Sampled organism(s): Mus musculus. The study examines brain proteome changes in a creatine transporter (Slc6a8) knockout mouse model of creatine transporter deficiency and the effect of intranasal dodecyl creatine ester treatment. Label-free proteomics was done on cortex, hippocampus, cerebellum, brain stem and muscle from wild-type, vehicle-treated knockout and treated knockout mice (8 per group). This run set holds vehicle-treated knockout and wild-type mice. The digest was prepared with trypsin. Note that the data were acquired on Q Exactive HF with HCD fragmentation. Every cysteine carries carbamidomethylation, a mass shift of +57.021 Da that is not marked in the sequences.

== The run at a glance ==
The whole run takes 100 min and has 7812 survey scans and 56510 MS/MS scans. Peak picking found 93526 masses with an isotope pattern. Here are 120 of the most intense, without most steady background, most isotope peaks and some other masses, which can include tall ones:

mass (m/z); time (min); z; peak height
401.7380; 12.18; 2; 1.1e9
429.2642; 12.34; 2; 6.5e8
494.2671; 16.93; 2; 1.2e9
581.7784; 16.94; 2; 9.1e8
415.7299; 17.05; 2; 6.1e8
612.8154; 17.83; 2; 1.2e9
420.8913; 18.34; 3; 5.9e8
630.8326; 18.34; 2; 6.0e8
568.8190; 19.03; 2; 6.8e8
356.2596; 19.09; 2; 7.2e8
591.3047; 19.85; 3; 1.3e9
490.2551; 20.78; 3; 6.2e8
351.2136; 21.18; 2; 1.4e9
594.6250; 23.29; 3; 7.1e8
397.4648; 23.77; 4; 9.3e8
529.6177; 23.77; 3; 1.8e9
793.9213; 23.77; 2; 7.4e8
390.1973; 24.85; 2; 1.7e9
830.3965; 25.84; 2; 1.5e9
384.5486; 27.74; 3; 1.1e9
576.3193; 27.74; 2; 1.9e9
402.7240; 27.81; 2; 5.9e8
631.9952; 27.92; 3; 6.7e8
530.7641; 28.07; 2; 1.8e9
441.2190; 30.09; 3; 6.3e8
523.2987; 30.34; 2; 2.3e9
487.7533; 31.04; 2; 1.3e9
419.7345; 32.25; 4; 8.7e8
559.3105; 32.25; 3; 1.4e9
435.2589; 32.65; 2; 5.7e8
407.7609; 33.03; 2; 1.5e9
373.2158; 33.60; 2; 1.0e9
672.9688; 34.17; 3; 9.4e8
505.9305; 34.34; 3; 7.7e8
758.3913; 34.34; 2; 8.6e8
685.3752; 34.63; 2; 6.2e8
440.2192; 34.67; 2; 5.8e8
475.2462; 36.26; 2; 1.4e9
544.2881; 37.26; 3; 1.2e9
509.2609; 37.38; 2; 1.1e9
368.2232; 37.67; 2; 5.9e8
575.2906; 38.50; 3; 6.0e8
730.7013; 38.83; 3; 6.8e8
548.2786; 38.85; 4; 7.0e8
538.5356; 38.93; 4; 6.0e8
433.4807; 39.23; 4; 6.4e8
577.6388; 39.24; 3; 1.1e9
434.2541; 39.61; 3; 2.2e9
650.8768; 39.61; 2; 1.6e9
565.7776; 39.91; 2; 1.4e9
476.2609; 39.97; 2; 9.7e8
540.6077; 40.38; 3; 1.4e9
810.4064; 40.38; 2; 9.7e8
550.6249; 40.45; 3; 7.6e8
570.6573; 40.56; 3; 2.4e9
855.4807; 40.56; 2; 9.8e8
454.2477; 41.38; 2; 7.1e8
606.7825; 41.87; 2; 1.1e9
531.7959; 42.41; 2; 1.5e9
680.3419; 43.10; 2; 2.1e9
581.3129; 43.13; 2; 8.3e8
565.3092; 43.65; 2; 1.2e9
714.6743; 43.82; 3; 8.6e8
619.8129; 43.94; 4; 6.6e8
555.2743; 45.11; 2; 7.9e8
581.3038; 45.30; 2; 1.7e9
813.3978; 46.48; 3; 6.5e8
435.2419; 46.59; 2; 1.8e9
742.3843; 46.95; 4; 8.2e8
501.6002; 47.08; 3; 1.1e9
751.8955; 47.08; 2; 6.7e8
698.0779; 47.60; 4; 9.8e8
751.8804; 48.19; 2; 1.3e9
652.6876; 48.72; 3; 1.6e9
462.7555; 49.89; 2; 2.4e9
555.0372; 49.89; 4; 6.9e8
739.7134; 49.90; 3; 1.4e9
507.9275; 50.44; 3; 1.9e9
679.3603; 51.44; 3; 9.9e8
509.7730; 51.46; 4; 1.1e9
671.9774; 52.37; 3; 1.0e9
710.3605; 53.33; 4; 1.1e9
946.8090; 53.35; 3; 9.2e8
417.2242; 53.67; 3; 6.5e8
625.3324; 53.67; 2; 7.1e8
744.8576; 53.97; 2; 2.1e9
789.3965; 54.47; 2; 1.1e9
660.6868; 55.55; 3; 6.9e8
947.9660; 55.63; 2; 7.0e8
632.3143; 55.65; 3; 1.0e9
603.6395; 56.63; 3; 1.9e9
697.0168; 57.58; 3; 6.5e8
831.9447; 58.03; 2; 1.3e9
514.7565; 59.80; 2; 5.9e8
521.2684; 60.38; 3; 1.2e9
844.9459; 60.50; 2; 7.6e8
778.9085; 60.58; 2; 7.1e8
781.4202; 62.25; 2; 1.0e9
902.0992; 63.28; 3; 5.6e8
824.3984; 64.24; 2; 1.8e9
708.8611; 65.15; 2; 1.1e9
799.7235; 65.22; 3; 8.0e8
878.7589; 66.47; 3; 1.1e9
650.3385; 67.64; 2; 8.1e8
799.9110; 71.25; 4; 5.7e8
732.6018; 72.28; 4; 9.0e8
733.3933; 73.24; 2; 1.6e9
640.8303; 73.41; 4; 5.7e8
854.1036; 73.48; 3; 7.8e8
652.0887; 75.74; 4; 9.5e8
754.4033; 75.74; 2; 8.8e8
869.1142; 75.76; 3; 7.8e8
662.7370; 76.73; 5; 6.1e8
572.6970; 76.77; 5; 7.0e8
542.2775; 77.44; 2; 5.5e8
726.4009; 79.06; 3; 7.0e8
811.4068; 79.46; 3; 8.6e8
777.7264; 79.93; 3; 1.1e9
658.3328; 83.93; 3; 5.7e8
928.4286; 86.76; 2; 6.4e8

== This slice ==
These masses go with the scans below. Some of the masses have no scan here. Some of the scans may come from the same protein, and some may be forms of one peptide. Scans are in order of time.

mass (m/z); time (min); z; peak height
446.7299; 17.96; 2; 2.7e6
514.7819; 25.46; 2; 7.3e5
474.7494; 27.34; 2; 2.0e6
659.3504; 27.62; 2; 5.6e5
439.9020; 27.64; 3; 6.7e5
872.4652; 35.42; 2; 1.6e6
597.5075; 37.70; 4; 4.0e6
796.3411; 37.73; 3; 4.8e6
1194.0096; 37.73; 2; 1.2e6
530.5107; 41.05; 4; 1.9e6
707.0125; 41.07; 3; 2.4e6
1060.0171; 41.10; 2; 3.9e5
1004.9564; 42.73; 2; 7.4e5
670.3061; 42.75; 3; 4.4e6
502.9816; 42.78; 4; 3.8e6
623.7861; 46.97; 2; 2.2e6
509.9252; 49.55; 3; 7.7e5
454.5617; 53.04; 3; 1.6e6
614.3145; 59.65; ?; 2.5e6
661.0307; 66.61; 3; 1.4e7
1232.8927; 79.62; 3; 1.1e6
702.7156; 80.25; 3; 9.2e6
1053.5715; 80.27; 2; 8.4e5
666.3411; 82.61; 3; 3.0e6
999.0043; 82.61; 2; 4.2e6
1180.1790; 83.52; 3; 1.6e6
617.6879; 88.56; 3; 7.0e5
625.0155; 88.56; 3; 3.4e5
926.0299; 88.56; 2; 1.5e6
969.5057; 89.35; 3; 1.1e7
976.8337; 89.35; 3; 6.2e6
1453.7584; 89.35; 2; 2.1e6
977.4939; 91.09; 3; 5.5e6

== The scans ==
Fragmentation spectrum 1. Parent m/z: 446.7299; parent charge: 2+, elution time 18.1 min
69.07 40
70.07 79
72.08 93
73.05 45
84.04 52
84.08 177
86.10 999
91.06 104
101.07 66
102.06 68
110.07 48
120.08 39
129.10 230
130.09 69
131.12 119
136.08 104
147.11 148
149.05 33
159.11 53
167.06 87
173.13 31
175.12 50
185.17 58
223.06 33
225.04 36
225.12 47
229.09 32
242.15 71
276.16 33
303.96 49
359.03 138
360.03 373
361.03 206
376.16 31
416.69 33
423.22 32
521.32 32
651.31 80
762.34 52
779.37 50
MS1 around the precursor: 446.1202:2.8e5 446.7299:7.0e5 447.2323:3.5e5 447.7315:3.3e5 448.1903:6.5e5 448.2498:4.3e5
Sequence: IQNNFEK (confidence 0.99)
Source protein: Glycogen debranching enzyme (Agl, F8VPN4)
Annotation:
  86.10 imm(L/I)
  129.10 y1-H2O
  84.08 imm(K-NH3)
  147.11 y1
  651.31 y5
  242.15 b2
  130.09 y1-NH3
  102.06 imm(E)
  101.07 imm(Q)
  84.04 imm(E-H2O)
  762.34 y6-NH3
  779.37 y6
  225.12 b2-NH3
  120.08 imm(F)
  276.16 y2
  423.22 y3
  376.16 NNF internal

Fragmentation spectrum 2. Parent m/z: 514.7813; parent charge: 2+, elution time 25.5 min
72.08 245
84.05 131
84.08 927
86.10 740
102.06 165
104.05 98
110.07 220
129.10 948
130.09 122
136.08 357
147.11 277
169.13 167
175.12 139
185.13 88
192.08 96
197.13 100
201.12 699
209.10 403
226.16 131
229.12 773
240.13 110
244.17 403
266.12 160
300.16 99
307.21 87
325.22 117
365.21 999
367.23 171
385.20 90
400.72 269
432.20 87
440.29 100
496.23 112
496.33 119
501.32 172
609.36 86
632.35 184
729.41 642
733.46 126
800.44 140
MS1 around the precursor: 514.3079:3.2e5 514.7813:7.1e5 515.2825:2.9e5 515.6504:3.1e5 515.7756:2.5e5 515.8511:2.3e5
Sequence: DLAPMKTPR (confidence 0.99)
Source protein: Kelch-like protein 41 (Klhl41, A2AUC9)
Annotation:
  365.21 y6 2+
  84.08 imm(K-NH3)
  229.12 b2
  86.10 imm(L/I)
  201.12 a2
  729.41 y6
  400.72 y7 2+
  632.35 y5
  501.32 y4
  800.44 y7
  175.12 y1
  300.16 b3
  104.05 imm(M)
  185.13 LA internal

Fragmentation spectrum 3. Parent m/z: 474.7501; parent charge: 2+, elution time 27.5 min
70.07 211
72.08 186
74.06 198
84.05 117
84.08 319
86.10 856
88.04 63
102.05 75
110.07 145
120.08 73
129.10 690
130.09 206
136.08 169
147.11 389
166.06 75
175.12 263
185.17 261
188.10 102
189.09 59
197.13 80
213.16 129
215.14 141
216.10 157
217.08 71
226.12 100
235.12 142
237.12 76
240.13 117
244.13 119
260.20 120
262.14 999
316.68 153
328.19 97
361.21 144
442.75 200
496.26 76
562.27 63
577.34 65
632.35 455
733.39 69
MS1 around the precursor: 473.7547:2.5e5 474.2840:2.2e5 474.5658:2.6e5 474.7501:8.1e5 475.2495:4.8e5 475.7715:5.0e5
Sequence: NTTPNFVR (confidence 0.90)
Source protein: a variant or close relative of Myosin-11 (Myh11, O08638)
Annotation:
  632.35 y5
  175.12 y1
  70.07 imm(P)
  74.06 imm(T)
  72.08 imm(V)
  216.10 b2
  316.68 y5 2+
  188.10 a2
  120.08 imm(F)

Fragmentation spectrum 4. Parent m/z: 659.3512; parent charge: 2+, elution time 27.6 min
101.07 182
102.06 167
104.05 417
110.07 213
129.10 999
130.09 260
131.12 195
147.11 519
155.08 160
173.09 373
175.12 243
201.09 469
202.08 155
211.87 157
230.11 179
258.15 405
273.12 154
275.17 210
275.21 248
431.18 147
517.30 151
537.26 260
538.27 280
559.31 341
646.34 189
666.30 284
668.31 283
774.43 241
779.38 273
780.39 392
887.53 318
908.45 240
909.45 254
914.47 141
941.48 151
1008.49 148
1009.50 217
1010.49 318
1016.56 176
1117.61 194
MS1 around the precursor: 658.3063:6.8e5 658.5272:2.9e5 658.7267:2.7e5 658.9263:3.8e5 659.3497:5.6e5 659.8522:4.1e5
Sequence: AETELKELEQK (confidence 0.99)
Source protein: Myosin-11 (Myh11, O08638)
Annotation:
  129.10 y1-H2O
  147.11 y1
  201.09 b2
  258.15 y2-NH3
  173.09 a2
  559.31 y9 2+
  887.53 y7
  130.09 y1-NH3
  774.43 y6
  275.17 y2
  1117.61 y9
  646.34 y5
  101.07 imm(Q)
  1016.56 y8
  102.06 imm(E)
  517.30 y4
  431.18 b4
  914.47 b8

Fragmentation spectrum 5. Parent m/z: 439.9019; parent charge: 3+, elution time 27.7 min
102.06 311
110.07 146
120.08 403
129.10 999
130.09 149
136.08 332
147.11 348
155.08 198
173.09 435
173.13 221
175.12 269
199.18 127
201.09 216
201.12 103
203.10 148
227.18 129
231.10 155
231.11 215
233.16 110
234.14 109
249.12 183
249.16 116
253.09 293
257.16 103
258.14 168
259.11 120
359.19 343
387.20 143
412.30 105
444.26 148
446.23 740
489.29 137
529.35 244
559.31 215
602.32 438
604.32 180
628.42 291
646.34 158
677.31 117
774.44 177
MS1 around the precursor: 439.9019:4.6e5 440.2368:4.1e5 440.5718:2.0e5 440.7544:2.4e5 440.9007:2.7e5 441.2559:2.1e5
Same neutral mass as scan 4, in a different charge state and at about the same time. Recurring here: scan 4's b2, y1, y5, y6 and y9 2+.
Sequence: AETELKELEQK (confidence 0.99)
Source protein: Myosin-11 (Myh11, O08638)
Annotation:
  129.10 y1-H2O
  173.09 a2
  147.11 y1
  102.06 imm(E)
  201.09 b2
  559.31 y9 2+
  774.44 y6
  258.14 y2-NH3
  646.34 y5
  130.09 y1-NH3
  444.26 y7 2+
  257.16 y2-H2O

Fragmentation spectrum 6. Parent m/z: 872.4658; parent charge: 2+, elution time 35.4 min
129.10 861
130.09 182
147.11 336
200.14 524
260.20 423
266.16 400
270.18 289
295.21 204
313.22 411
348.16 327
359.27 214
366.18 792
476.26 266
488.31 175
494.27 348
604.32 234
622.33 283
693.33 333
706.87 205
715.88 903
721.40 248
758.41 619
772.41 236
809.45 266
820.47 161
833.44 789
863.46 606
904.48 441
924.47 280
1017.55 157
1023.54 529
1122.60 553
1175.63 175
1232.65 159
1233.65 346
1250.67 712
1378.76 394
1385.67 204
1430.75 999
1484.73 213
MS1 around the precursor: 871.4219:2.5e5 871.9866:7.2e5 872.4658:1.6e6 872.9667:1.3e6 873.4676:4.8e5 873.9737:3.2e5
Sequence: EVHKQVVDSAYEVIK (confidence 0.99)
Source protein: L-lactate dehydrogenase A chain (Ldha, P06151)
Annotation:
  129.10 y1-H2O
  366.18 b3
  1250.67 y11
  758.41 y13 2+
  863.46 p-H2O 2+
  1122.60 y10
  1023.54 y9
  260.20 y2
  266.16 HK internal
  1378.76 y12
  494.27 b4
  1233.65 y11-NH3
  147.11 y1
  693.33 b12 2+
  348.16 b3-H2O
  622.33 b5
  924.47 y8
  476.26 b4-H2O
  809.45 y7
  721.40 b6
  604.32 b5-H2O
  359.27 y3
  1484.73 b13
  1385.67 b12
  130.09 y1-NH3
  488.31 y4
  820.47 b7
  1232.65 y11-H2O
Probably co-isolated: AKIPGTGTLAPTASVSGSK, charge 2, m/z 871.99; its peaks: b2 200.14, b3 313.22, y9 833.44, y10 904.48, y13 1175.63, y16 1430.75

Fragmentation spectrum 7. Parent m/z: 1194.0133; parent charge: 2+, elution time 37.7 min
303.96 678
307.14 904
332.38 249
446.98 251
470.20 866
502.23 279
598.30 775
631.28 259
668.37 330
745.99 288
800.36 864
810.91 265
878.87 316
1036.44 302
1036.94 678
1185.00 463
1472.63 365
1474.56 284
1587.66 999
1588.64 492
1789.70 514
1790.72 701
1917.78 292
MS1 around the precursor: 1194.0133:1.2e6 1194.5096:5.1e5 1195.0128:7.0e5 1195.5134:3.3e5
Sequence: SLDWENPTEREDDSDKYCK (confidence 0.90)
Source protein: Glycogen debranching enzyme (Agl, F8VPN4)
Annotation:
  1587.66 b13
  307.14 y2
  470.20 y3
  800.36 y6
  598.30 y4
  1790.72 b15 13C
  1789.70 b15
  1185.00 p-H2O 2+
  1472.63 b12
  878.87 y14 2+
  1036.44 y16 2+
  1917.78 b16
  502.23 b4
  631.28 b5

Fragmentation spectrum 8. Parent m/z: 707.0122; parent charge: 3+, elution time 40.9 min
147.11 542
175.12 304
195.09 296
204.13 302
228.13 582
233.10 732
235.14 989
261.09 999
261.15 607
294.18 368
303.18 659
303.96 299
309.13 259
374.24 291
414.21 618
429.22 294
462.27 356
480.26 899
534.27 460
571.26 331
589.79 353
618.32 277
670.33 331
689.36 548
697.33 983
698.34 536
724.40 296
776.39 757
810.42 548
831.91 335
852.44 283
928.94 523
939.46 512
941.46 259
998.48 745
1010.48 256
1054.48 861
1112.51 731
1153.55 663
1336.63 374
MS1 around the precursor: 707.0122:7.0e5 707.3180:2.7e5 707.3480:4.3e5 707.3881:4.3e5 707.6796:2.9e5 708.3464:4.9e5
Sequence: VYGHNVISHNGMIYCLGGK (confidence 0.99)
Source protein: Kelch-like protein 41 (Klhl41, A2AUC9)
Annotation:
  235.14 a2
  697.33 y6
  998.48 y9
  1112.51 y10
  261.15 y3
  228.13 LGG internal
  810.42 y7
  147.11 y1
  928.94 y17 2+
  534.27 y5
  1336.63 y12
  589.79 b11 2+
  831.91 y15 2+
  670.33 b6
  571.26 b5
  204.13 y2
  195.09 GH internal
  374.24 y4
  852.44 b8-H2O
  941.46 y8
  309.13 GHN internal
  1010.48 y18 2+

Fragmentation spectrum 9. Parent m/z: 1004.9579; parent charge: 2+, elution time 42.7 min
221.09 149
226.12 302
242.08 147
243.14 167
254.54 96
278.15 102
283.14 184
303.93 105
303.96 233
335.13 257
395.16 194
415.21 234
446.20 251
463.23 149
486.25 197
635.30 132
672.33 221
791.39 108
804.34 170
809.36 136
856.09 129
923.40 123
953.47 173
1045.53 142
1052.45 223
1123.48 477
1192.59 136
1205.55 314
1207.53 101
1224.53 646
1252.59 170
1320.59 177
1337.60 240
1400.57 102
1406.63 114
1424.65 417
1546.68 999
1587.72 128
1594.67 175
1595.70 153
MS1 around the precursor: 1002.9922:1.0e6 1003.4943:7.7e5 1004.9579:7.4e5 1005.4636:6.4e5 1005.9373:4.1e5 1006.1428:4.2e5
Sequence: YGNKPEDCPYLWAHMK (confidence 0.99)
Source protein: Glycogen debranching enzyme (Agl, F8VPN4)
Annotation:
  1546.68 y12
  1205.55 y9
  335.13 b3
  446.20 b4-NH3
  415.21 y3
  672.33 y5
  486.25 y4
  1320.59 y10
  804.34 b7
  243.14 NK internal
  463.23 b4
  221.09 b2
  1045.53 y8
  923.40 b15-NH3 2+
  278.15 y2
Probably co-isolated: DSGYYSLTAENSSGSDTQK, charge 2, m/z 1005.42; its peaks: y6 635.30, y8 809.36, y10 1052.45, y11 1123.48, y12 1224.53, y14 1424.65, y15 1587.72

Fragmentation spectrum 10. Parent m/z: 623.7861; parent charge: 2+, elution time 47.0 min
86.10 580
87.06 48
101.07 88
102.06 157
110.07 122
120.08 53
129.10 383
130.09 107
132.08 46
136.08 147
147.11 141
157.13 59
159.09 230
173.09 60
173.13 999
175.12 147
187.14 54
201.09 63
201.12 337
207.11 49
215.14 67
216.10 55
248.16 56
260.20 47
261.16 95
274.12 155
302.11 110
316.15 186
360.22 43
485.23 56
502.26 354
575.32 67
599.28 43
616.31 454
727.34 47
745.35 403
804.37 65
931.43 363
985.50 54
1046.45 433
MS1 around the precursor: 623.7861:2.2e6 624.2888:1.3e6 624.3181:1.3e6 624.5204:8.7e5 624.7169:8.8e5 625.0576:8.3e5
Sequence: SLDWENPTER (confidence 0.99)
Source protein: Glycogen debranching enzyme (Agl, F8VPN4)
Annotation:
  173.13 a2
  86.10 imm(L/I)
  616.31 y5
  1046.45 y8
  745.35 y6
  931.43 y7
  502.26 y4
  201.12 b2
  159.09 imm(W)
  316.15 b3
  102.06 imm(E)
  274.12 DW-CO internal
  175.12 y1
  302.11 DW internal
  485.23 y4-NH3
  87.06 imm(N)
  727.34 y6-H2O
  599.28 y5-NH3

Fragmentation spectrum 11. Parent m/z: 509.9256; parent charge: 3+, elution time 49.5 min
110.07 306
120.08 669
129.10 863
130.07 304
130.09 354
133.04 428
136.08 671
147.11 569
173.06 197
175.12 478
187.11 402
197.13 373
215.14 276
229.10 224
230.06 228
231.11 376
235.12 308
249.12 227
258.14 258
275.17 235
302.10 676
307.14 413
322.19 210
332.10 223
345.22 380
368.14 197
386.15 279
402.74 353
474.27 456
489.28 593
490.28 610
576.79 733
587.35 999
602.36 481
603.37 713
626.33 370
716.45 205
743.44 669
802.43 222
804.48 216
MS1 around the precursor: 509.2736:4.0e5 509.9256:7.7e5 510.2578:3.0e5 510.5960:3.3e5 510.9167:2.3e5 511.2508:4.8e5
Sequence: EFVSDRFVQICK (confidence 0.90)
Source protein: Kelch-like protein 41 (Klhl41, A2AUC9)
Annotation:
  129.10 y1-H2O
  576.79 y9 2+
  120.08 imm(F)
  147.11 y1
  133.04 imm(C(cam))
  307.14 y2
  626.33 y10 2+
  130.09 y1-NH3
  249.12 a2

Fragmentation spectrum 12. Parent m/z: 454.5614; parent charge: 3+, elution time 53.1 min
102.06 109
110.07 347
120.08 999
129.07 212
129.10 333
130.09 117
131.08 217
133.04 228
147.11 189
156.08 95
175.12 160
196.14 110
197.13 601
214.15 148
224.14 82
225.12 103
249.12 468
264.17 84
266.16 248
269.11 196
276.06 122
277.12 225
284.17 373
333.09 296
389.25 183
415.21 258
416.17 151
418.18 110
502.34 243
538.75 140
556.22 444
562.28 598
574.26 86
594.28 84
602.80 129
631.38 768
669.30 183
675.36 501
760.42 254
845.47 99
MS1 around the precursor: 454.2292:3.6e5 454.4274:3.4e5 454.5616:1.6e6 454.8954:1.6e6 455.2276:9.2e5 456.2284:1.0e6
Sequence: QICDGILFMHK (confidence 0.99)
Source protein: Myosin light chain kinase 2, skeletal/cardiac muscle (Mylk2, Q8VCR8)
Annotation:
  120.08 imm(F)
  562.28 y4
  675.36 y5
  556.22 b5-H2O
  284.17 y2
  110.07 imm(H)
  129.10 y1-H2O
  333.09 CDG internal
  415.21 y3
  266.16 y2-H2O
  133.04 imm(C(cam))
  269.11 MH internal
  147.11 y1
  669.30 b6-H2O
  214.15 a2
  276.06 CD internal
  130.09 y1-NH3
  225.12 b2-NH3
  845.47 y7
  224.14 b2-H2O

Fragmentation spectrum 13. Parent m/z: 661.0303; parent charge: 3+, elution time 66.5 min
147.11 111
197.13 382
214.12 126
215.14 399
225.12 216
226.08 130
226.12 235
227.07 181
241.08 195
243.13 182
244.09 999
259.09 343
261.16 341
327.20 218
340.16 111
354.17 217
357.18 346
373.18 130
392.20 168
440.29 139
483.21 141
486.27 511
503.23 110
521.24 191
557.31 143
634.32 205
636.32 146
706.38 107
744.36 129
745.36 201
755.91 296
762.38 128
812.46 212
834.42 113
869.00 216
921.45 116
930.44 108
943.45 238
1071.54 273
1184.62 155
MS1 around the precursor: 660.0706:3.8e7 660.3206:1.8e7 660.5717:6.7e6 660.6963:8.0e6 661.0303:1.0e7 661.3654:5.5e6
Sequence: DQLIVNLLKEEQAPQNK with an M+1 precursor (confidence 0.90)
Source protein: L-lactate dehydrogenase A chain (Ldha, P06151)
Annotation:
  244.09 b2
  486.27 y4
  357.18 b3
  259.09 EE internal
  261.16 y2
  755.91 y13 2+
  1071.54 y9
  943.45 y8
  226.12 PQ internal
  327.20 IVN internal
  869.00 y15 2+
  812.46 y14 2+
  241.08 EE-H2O internal
  227.07 b2-NH3
  1184.62 y10
  557.31 y5
  440.29 LIVN internal
  226.08 b2-H2O
  214.12 VN internal
  147.11 y1
  706.38 y12 2+

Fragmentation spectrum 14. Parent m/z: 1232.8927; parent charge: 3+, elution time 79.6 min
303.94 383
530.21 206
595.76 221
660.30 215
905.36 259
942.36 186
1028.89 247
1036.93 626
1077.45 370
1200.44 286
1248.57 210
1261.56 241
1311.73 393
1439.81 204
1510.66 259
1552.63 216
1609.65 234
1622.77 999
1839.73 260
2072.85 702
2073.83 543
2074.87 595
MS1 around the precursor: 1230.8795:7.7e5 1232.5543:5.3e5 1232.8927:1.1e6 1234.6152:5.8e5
Sequence: RGCAVDMDTALATFIPHDNGPAAIEECCNWFR with an M+2 precursor (confidence 0.50); or RGCAVDMDTALATFIPHDN[Deamidated]GPAAIEECCNWFR with an M+1 precursor (confidence 0.05); or something else (confidence 0.45)
Source protein: Glycogen debranching enzyme (Agl, F8VPN4), if the peptide is right
Annotation (best match):
  1622.77 b15
  2072.85 y17
  1036.93 y17 2+
  1077.45 b10
  1200.44 y8
  905.36 b8
  1261.56 b12
  1609.65 y13
  595.76 b11 2+
  1552.63 y12
  530.21 b10-H2O 2+
  942.36 y6

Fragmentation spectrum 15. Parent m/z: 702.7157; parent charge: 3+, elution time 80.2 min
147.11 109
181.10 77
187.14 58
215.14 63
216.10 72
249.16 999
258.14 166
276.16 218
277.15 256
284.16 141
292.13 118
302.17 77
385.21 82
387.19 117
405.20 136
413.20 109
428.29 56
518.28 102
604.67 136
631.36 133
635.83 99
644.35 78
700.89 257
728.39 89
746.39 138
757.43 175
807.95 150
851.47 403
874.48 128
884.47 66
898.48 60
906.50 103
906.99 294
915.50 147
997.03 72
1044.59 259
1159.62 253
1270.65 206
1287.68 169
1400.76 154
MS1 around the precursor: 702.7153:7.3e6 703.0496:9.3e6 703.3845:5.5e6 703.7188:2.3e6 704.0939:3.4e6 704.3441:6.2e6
Sequence: LYQSTLLQDGLKDLLEEK (confidence 0.99)
Source protein: Kelch-like protein 41 (Klhl41, A2AUC9)
Annotation:
  249.16 a2
  851.47 b15 2+
  906.99 b16-H2O 2+
  1044.59 y9
  700.89 y12 2+
  277.15 b2
  1159.62 y10
  276.16 y2
  1270.65 y11-NH3
  757.43 y13 2+
  1287.68 y11
  258.14 y2-H2O
  1400.76 y12
  807.95 y14 2+
  915.50 y16 2+
  284.16 STL-H2O internal
  746.39 y6
  631.36 y5
  874.48 y7
  292.13 YQ internal
  387.19 y3-H2O
  147.11 y1
  906.50 y16-H2O 2+
  518.28 y4
  635.83 y11-NH3 2+
  728.39 y6-H2O
  644.35 y11 2+
  302.17 STL internal
  216.10 QS internal
  997.03 y17 2+
  215.14 TL internal
  187.14 TL-CO internal

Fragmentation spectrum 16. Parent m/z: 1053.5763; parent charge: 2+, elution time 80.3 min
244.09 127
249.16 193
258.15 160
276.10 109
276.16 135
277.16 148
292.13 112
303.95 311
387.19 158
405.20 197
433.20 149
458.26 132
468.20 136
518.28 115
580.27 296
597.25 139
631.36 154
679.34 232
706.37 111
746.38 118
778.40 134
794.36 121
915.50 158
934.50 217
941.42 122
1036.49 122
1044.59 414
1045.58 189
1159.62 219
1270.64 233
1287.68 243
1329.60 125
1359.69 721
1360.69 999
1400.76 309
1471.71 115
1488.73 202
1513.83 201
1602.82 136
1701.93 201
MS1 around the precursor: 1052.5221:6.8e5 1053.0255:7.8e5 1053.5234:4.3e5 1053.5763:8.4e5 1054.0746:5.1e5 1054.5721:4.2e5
Same neutral mass as scan 15, in a different charge state and at about the same time. Recurring here: that scan's y4, y5, y6, y9, y10, y11, y12 and y16 2+.
Sequence: LYQSTLLQDGLKDLLEEK (confidence 0.90)
Source protein: Kelch-like protein 41 (Klhl41, A2AUC9)
Annotation:
  1044.59 y9
  1400.76 y12
  1287.68 y11
  1270.64 y11-NH3
  1159.62 y10
  1701.93 b15
  1513.83 y13
  405.20 y3
  249.16 a2
  258.15 y2-H2O
  387.19 y3-H2O
  915.50 y16 2+
  631.36 y5
  277.16 b2
  276.16 y2
  244.09 QD internal
  746.38 y6
  518.28 y4
  292.13 YQ internal
  706.37 b6
Probably co-isolated: GMSLNLEPDNVGVVVFGNDK, charge 2, m/z 1052.52; its peaks: b3 276.10, y4 433.20, y5 580.27, y6 679.34, y7 778.40, y9 934.50, y13 1359.69, y14 1488.73

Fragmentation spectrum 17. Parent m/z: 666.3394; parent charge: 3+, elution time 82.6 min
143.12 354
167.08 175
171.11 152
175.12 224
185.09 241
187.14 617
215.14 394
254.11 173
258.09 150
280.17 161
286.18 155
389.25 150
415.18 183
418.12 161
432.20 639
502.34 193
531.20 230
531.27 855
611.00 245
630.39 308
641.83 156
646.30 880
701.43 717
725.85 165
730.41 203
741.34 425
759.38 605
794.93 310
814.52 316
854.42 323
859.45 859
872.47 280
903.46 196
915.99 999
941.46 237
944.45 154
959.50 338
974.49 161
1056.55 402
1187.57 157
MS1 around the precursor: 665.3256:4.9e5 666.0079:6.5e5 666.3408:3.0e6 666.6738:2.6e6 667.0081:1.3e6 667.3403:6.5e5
Sequence: CPCLPLLSPSLLDVPCR (confidence 0.99)
Source protein: Glycogen debranching enzyme (Agl, F8VPN4)
Annotation:
  646.30 y5
  531.27 y4
  432.20 y3
  759.38 y6
  741.34 b6
  1056.55 y9
  959.50 y8
  854.42 b7
  872.47 y7
  185.09 SP internal
  941.46 b8
  531.20 b4
  175.12 y1
  415.18 y3-NH3
  167.08 SP-H2O internal
  418.12 b3
  258.09 b2

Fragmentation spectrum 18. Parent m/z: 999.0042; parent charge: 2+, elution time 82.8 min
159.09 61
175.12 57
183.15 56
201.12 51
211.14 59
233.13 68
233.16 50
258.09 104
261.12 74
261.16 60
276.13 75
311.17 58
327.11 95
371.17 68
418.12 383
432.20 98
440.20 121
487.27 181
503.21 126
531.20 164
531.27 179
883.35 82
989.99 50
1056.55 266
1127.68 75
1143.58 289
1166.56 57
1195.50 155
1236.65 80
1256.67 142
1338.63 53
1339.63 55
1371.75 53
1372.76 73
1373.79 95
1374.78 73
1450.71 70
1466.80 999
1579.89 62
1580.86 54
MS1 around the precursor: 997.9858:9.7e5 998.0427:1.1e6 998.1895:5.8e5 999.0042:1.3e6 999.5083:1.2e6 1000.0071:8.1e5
The same neutral mass as scan 17, at another charge and at about the same time. The peaks in common include that scan's b2, b3, b4, y1, y3, y4 and y9.
Sequence: CPCLPLLSPSLLDVPCR (confidence 0.99)
Source protein: Glycogen debranching enzyme (Agl, F8VPN4)
Annotation:
  1466.80 y13
  418.12 b3
  1143.58 y10
  1056.55 y9
  531.27 y4
  531.20 b4
  1256.67 y11
  503.21 a4
  258.09 b2
  432.20 y3
  371.17 PCL internal
  1579.89 y14
  211.14 LP internal
  175.12 y1
  183.15 LP-CO internal
  201.12 LS internal
  989.99 p-H2O 2+

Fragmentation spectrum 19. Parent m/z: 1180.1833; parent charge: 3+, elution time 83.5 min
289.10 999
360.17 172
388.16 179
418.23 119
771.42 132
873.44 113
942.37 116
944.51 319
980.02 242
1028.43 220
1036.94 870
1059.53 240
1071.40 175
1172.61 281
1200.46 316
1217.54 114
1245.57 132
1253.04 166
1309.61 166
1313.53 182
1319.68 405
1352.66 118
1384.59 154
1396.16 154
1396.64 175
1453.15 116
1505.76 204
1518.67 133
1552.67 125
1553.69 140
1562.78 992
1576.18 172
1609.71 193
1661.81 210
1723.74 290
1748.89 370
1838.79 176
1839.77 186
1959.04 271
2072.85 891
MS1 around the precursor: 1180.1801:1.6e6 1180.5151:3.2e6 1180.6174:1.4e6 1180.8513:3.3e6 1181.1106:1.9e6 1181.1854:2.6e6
Sequence: GCAVDMDTALATFIPHDNGPAAIEECCNWFR (confidence 0.99)
Source protein: Glycogen debranching enzyme (Agl, F8VPN4)
Annotation:
  289.10 b3
  2072.85 y17
  1036.94 y17 2+
  1200.46 y8
  1723.74 y14
  1028.43 y17-NH3 2+
  1609.71 y13
  1313.53 y9
  388.16 b4
  1838.79 y15
  1071.40 y7
  1576.18 y27 2+
  360.17 a4
  1253.04 y21 2+
  1309.61 y22 2+
  1384.59 y10
  1518.67 y26 2+
  1552.67 y12
  1453.15 y25 2+
  942.37 y6
  1217.54 y20 2+
Probably co-isolated: VSGSAPISVGWFLDGNEIISSPK, charge 2, m/z 1180.61; its peaks: y4 418.23, y9 944.51, y10 1059.53, y11 1172.61, y12 1319.68, y13 1505.76, y14 1562.78, y16 1748.89

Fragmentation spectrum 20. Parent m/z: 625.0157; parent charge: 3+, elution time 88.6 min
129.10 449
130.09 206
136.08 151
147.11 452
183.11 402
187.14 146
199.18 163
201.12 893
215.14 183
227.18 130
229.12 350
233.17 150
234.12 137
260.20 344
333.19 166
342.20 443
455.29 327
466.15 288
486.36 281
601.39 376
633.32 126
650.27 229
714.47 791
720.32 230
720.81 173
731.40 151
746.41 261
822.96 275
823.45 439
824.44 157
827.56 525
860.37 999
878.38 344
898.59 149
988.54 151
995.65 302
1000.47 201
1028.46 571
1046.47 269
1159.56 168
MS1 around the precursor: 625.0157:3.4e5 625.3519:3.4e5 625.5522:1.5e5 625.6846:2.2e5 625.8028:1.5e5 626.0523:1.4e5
Sequence: EVALDNVDPAILDLIIK + a sodium ion in place of a proton (+21.982 Da) (site open) (confidence 0.90)
Source protein: Kelch-like protein 41 (Klhl41, A2AUC9)
Annotation:
  860.37 b8-H2O
  201.12 a2
  714.47 y6
  1028.46 b10-H2O
  827.56 y7
  147.11 y1
  129.10 y1-H2O
  342.20 ILD internal
  601.39 y5
  229.12 b2
  260.20 y2
  878.38 b8
  455.29 ILDL internal
  995.65 y9
  466.15 DNVD[Cation:Na] internal
  486.36 y4
  822.96 y15 2+
  1046.47 b10
  130.09 y1-NH3
  1159.56 b11
  199.18 IL-CO internal
  898.59 y8
  187.14 y3 2+
  227.18 IL internal

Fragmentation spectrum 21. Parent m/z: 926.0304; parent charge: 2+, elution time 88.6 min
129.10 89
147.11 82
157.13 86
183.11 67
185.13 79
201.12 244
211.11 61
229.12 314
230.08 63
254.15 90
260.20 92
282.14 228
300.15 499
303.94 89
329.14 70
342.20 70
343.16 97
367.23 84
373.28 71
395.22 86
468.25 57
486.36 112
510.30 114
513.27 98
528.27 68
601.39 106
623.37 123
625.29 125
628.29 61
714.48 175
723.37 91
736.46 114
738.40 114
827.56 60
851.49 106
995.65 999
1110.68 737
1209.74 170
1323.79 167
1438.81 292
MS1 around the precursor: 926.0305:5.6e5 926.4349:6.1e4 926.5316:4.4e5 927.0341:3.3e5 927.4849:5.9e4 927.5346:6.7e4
Compared with scan 20, the neutral mass is about 21.98 Da lighter. Shared peaks include scan 20's b2, y1, y2, y4, y5, y6, y7 and y9.
Sequence: EVALDNVDPAILDLIIK (confidence 0.99)
Source protein: Kelch-like protein 41 (Klhl41, A2AUC9)
Annotation:
  995.65 y9
  1110.68 y10
  300.15 b3
  229.12 b2
  1438.81 y13
  201.12 a2
  282.14 b3-H2O
  714.48 y6
  1209.74 y11
  1323.79 y12
  623.37 PAILDL internal
  486.36 y4
  601.39 y5
  343.16 LDN internal
  260.20 y2
  723.37 b7-H2O
  129.10 y1-H2O
  157.13 AL-CO internal
  147.11 y1
  185.13 AL internal
  373.28 y3
  329.14 DNV internal
  342.20 ILD internal
  528.27 b5
  230.08 DN internal
  211.11 b2-H2O
  827.56 y7

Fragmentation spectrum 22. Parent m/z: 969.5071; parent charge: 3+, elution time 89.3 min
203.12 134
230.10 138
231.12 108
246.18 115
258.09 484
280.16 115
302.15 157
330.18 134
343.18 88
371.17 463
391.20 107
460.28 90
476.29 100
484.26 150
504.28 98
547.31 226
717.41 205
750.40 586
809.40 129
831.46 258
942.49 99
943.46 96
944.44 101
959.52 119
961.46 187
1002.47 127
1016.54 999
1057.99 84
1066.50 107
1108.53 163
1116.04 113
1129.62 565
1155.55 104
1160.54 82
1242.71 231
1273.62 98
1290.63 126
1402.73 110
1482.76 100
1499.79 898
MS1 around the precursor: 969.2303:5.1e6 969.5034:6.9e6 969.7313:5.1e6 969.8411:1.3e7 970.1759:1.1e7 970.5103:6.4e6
Sequence: GLYGINEDVFLSVPCILGQNGISDVVK (confidence 0.99)
Source protein: L-lactate dehydrogenase A chain (Ldha, P06151)
Annotation:
  1016.54 y10
  1499.79 y14
  750.40 y14 2+
  1129.62 y11
  258.09 PC internal
  371.17 PCI internal
  831.46 y8
  1242.71 y12
  547.31 y5
  717.41 y7
  961.46 b9
  1108.53 b10
  484.26 PCIL internal
  230.10 PC-CO internal
  1290.63 b12-H2O
  959.52 y9
  246.18 y2
  1402.73 y13
  391.20 b4
  944.44 b9-NH3
  1482.76 y14-NH3
  476.29 a5
  942.49 y9-NH3
  504.28 b5
  460.28 y4

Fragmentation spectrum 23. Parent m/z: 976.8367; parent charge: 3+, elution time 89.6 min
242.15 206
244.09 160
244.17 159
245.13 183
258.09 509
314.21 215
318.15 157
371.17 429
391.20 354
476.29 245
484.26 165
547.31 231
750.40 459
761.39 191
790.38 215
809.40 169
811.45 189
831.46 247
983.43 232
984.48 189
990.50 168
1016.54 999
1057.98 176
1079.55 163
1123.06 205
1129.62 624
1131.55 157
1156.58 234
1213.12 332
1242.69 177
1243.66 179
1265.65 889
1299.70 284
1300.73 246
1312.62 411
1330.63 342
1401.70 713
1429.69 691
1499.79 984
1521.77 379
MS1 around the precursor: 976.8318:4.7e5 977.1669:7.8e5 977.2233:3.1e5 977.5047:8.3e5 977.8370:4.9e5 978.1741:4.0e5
Sequence: GLYGINEDVFLSVPCILGQNGISDVVK and a sodium ion in place of a proton (+21.982 Da), position not fixed by the fragments (confidence 0.40); or something else (confidence 0.60)
Source protein: L-lactate dehydrogenase A chain (Ldha, P06151), if the peptide is right
Annotation:
  1016.54 y10
  1499.79 y14
  1401.70 a13
  1429.69 b13
  1129.62 y11
  258.09 PC internal
  750.40 y14 2+
  371.17 PCI internal
  1312.62 b12-H2O
  391.20 b4
  1330.63 b12
  1213.12 y22 2+
  831.46 y8
  983.43 b9
  547.31 y5
  1242.69 y12
  484.26 PCIL internal

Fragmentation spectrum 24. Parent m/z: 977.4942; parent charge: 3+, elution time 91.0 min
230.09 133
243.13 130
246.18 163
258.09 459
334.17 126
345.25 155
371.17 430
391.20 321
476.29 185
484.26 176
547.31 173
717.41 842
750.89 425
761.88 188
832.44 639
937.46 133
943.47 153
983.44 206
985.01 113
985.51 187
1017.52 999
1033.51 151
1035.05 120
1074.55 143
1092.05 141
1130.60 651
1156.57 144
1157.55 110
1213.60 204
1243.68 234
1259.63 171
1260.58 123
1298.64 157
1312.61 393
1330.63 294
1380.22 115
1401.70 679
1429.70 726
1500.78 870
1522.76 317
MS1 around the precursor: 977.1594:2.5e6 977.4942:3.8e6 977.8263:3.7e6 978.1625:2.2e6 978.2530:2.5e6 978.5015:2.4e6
Sequence: unknown

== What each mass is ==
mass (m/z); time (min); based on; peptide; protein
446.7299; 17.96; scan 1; IQNNFEK; Agl
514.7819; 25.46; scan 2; DLAPMKTPR; Klhl41
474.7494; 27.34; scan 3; NTTPNFVR; a variant or close relative of Myh11
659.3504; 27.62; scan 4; AETELKELEQK; Myh11
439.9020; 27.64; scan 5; AETELKELEQK; Myh11
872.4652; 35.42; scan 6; EVHKQVVDSAYEVIK; Ldha
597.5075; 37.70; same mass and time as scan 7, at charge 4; SLDWENPTEREDDSDKYCK; Agl
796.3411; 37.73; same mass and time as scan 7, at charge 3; SLDWENPTEREDDSDKYCK; Agl
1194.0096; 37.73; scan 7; SLDWENPTEREDDSDKYCK; Agl
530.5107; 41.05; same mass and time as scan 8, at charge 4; VYGHNVISHNGMIYCLGGK; Klhl41
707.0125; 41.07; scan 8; VYGHNVISHNGMIYCLGGK; Klhl41
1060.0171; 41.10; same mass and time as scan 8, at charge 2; VYGHNVISHNGMIYCLGGK; Klhl41
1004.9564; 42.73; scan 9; YGNKPEDCPYLWAHMK; Agl
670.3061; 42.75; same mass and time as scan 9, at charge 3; YGNKPEDCPYLWAHMK; Agl
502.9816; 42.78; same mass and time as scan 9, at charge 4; YGNKPEDCPYLWAHMK; Agl
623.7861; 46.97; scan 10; SLDWENPTER; Agl
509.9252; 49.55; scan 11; EFVSDRFVQICK; Klhl41
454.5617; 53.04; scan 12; QICDGILFMHK; Mylk2
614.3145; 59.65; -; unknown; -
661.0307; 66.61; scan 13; DQLIVNLLKEEQAPQNK with an M+1 precursor; Ldha
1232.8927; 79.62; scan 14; RGCAVDMDTALATFIPHDNGPAAIEECCNWFR with an M+2 precursor (uncertain); Agl, if the peptide is right
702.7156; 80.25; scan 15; LYQSTLLQDGLKDLLEEK; Klhl41
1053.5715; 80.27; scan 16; LYQSTLLQDGLKDLLEEK; Klhl41
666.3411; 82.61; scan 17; CPCLPLLSPSLLDVPCR; Agl
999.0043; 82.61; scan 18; CPCLPLLSPSLLDVPCR; Agl
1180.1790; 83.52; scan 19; GCAVDMDTALATFIPHDNGPAAIEECCNWFR; Agl
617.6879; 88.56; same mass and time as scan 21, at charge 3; EVALDNVDPAILDLIIK; Klhl41
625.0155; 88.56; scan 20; EVALDNVDPAILDLIIK with a sodium ion in place of a proton (+21.982 Da) (unlocalised); Klhl41
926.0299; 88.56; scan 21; EVALDNVDPAILDLIIK; Klhl41
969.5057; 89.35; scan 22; GLYGINEDVFLSVPCILGQNGISDVVK; Ldha
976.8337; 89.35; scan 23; GLYGINEDVFLSVPCILGQNGISDVVK + a sodium ion in place of a proton (+21.982 Da) (site open) (only a guess); Ldha, if the peptide is right
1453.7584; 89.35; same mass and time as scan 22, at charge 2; GLYGINEDVFLSVPCILGQNGISDVVK; Ldha
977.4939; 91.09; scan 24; unknown; -

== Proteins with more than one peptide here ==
- Scans 1, 7, 9, 10, 17, 18 and 19: 6 peptides of Glycogen debranching enzyme (Agl, F8VPN4). These scans cover residues 64-82, 345-375, 495-510, 1053-1069 and 1331-1337 of its 1532 residues. Scan 14 may belong here too.
- Scans 2, 8, 11, 15, 16, 20 and 21: 5 peptides of Kelch-like protein 41 (Klhl41, A2AUC9). These scans cover residues 13-30, 73-89, 156-167, 437-455 and 477-485 of its 606 residues.
- Scans 3, 4 and 5: 2 peptides of Myosin-11 (Myh11, O08638) or of its close relatives.
- Scans 6, 13 and 22: 3 peptides of L-lactate dehydrogenase A chain (Ldha, P06151). These scans cover residues 6-22, 229-243 and 279-305 of its 332 residues. Scan 23 may belong here too.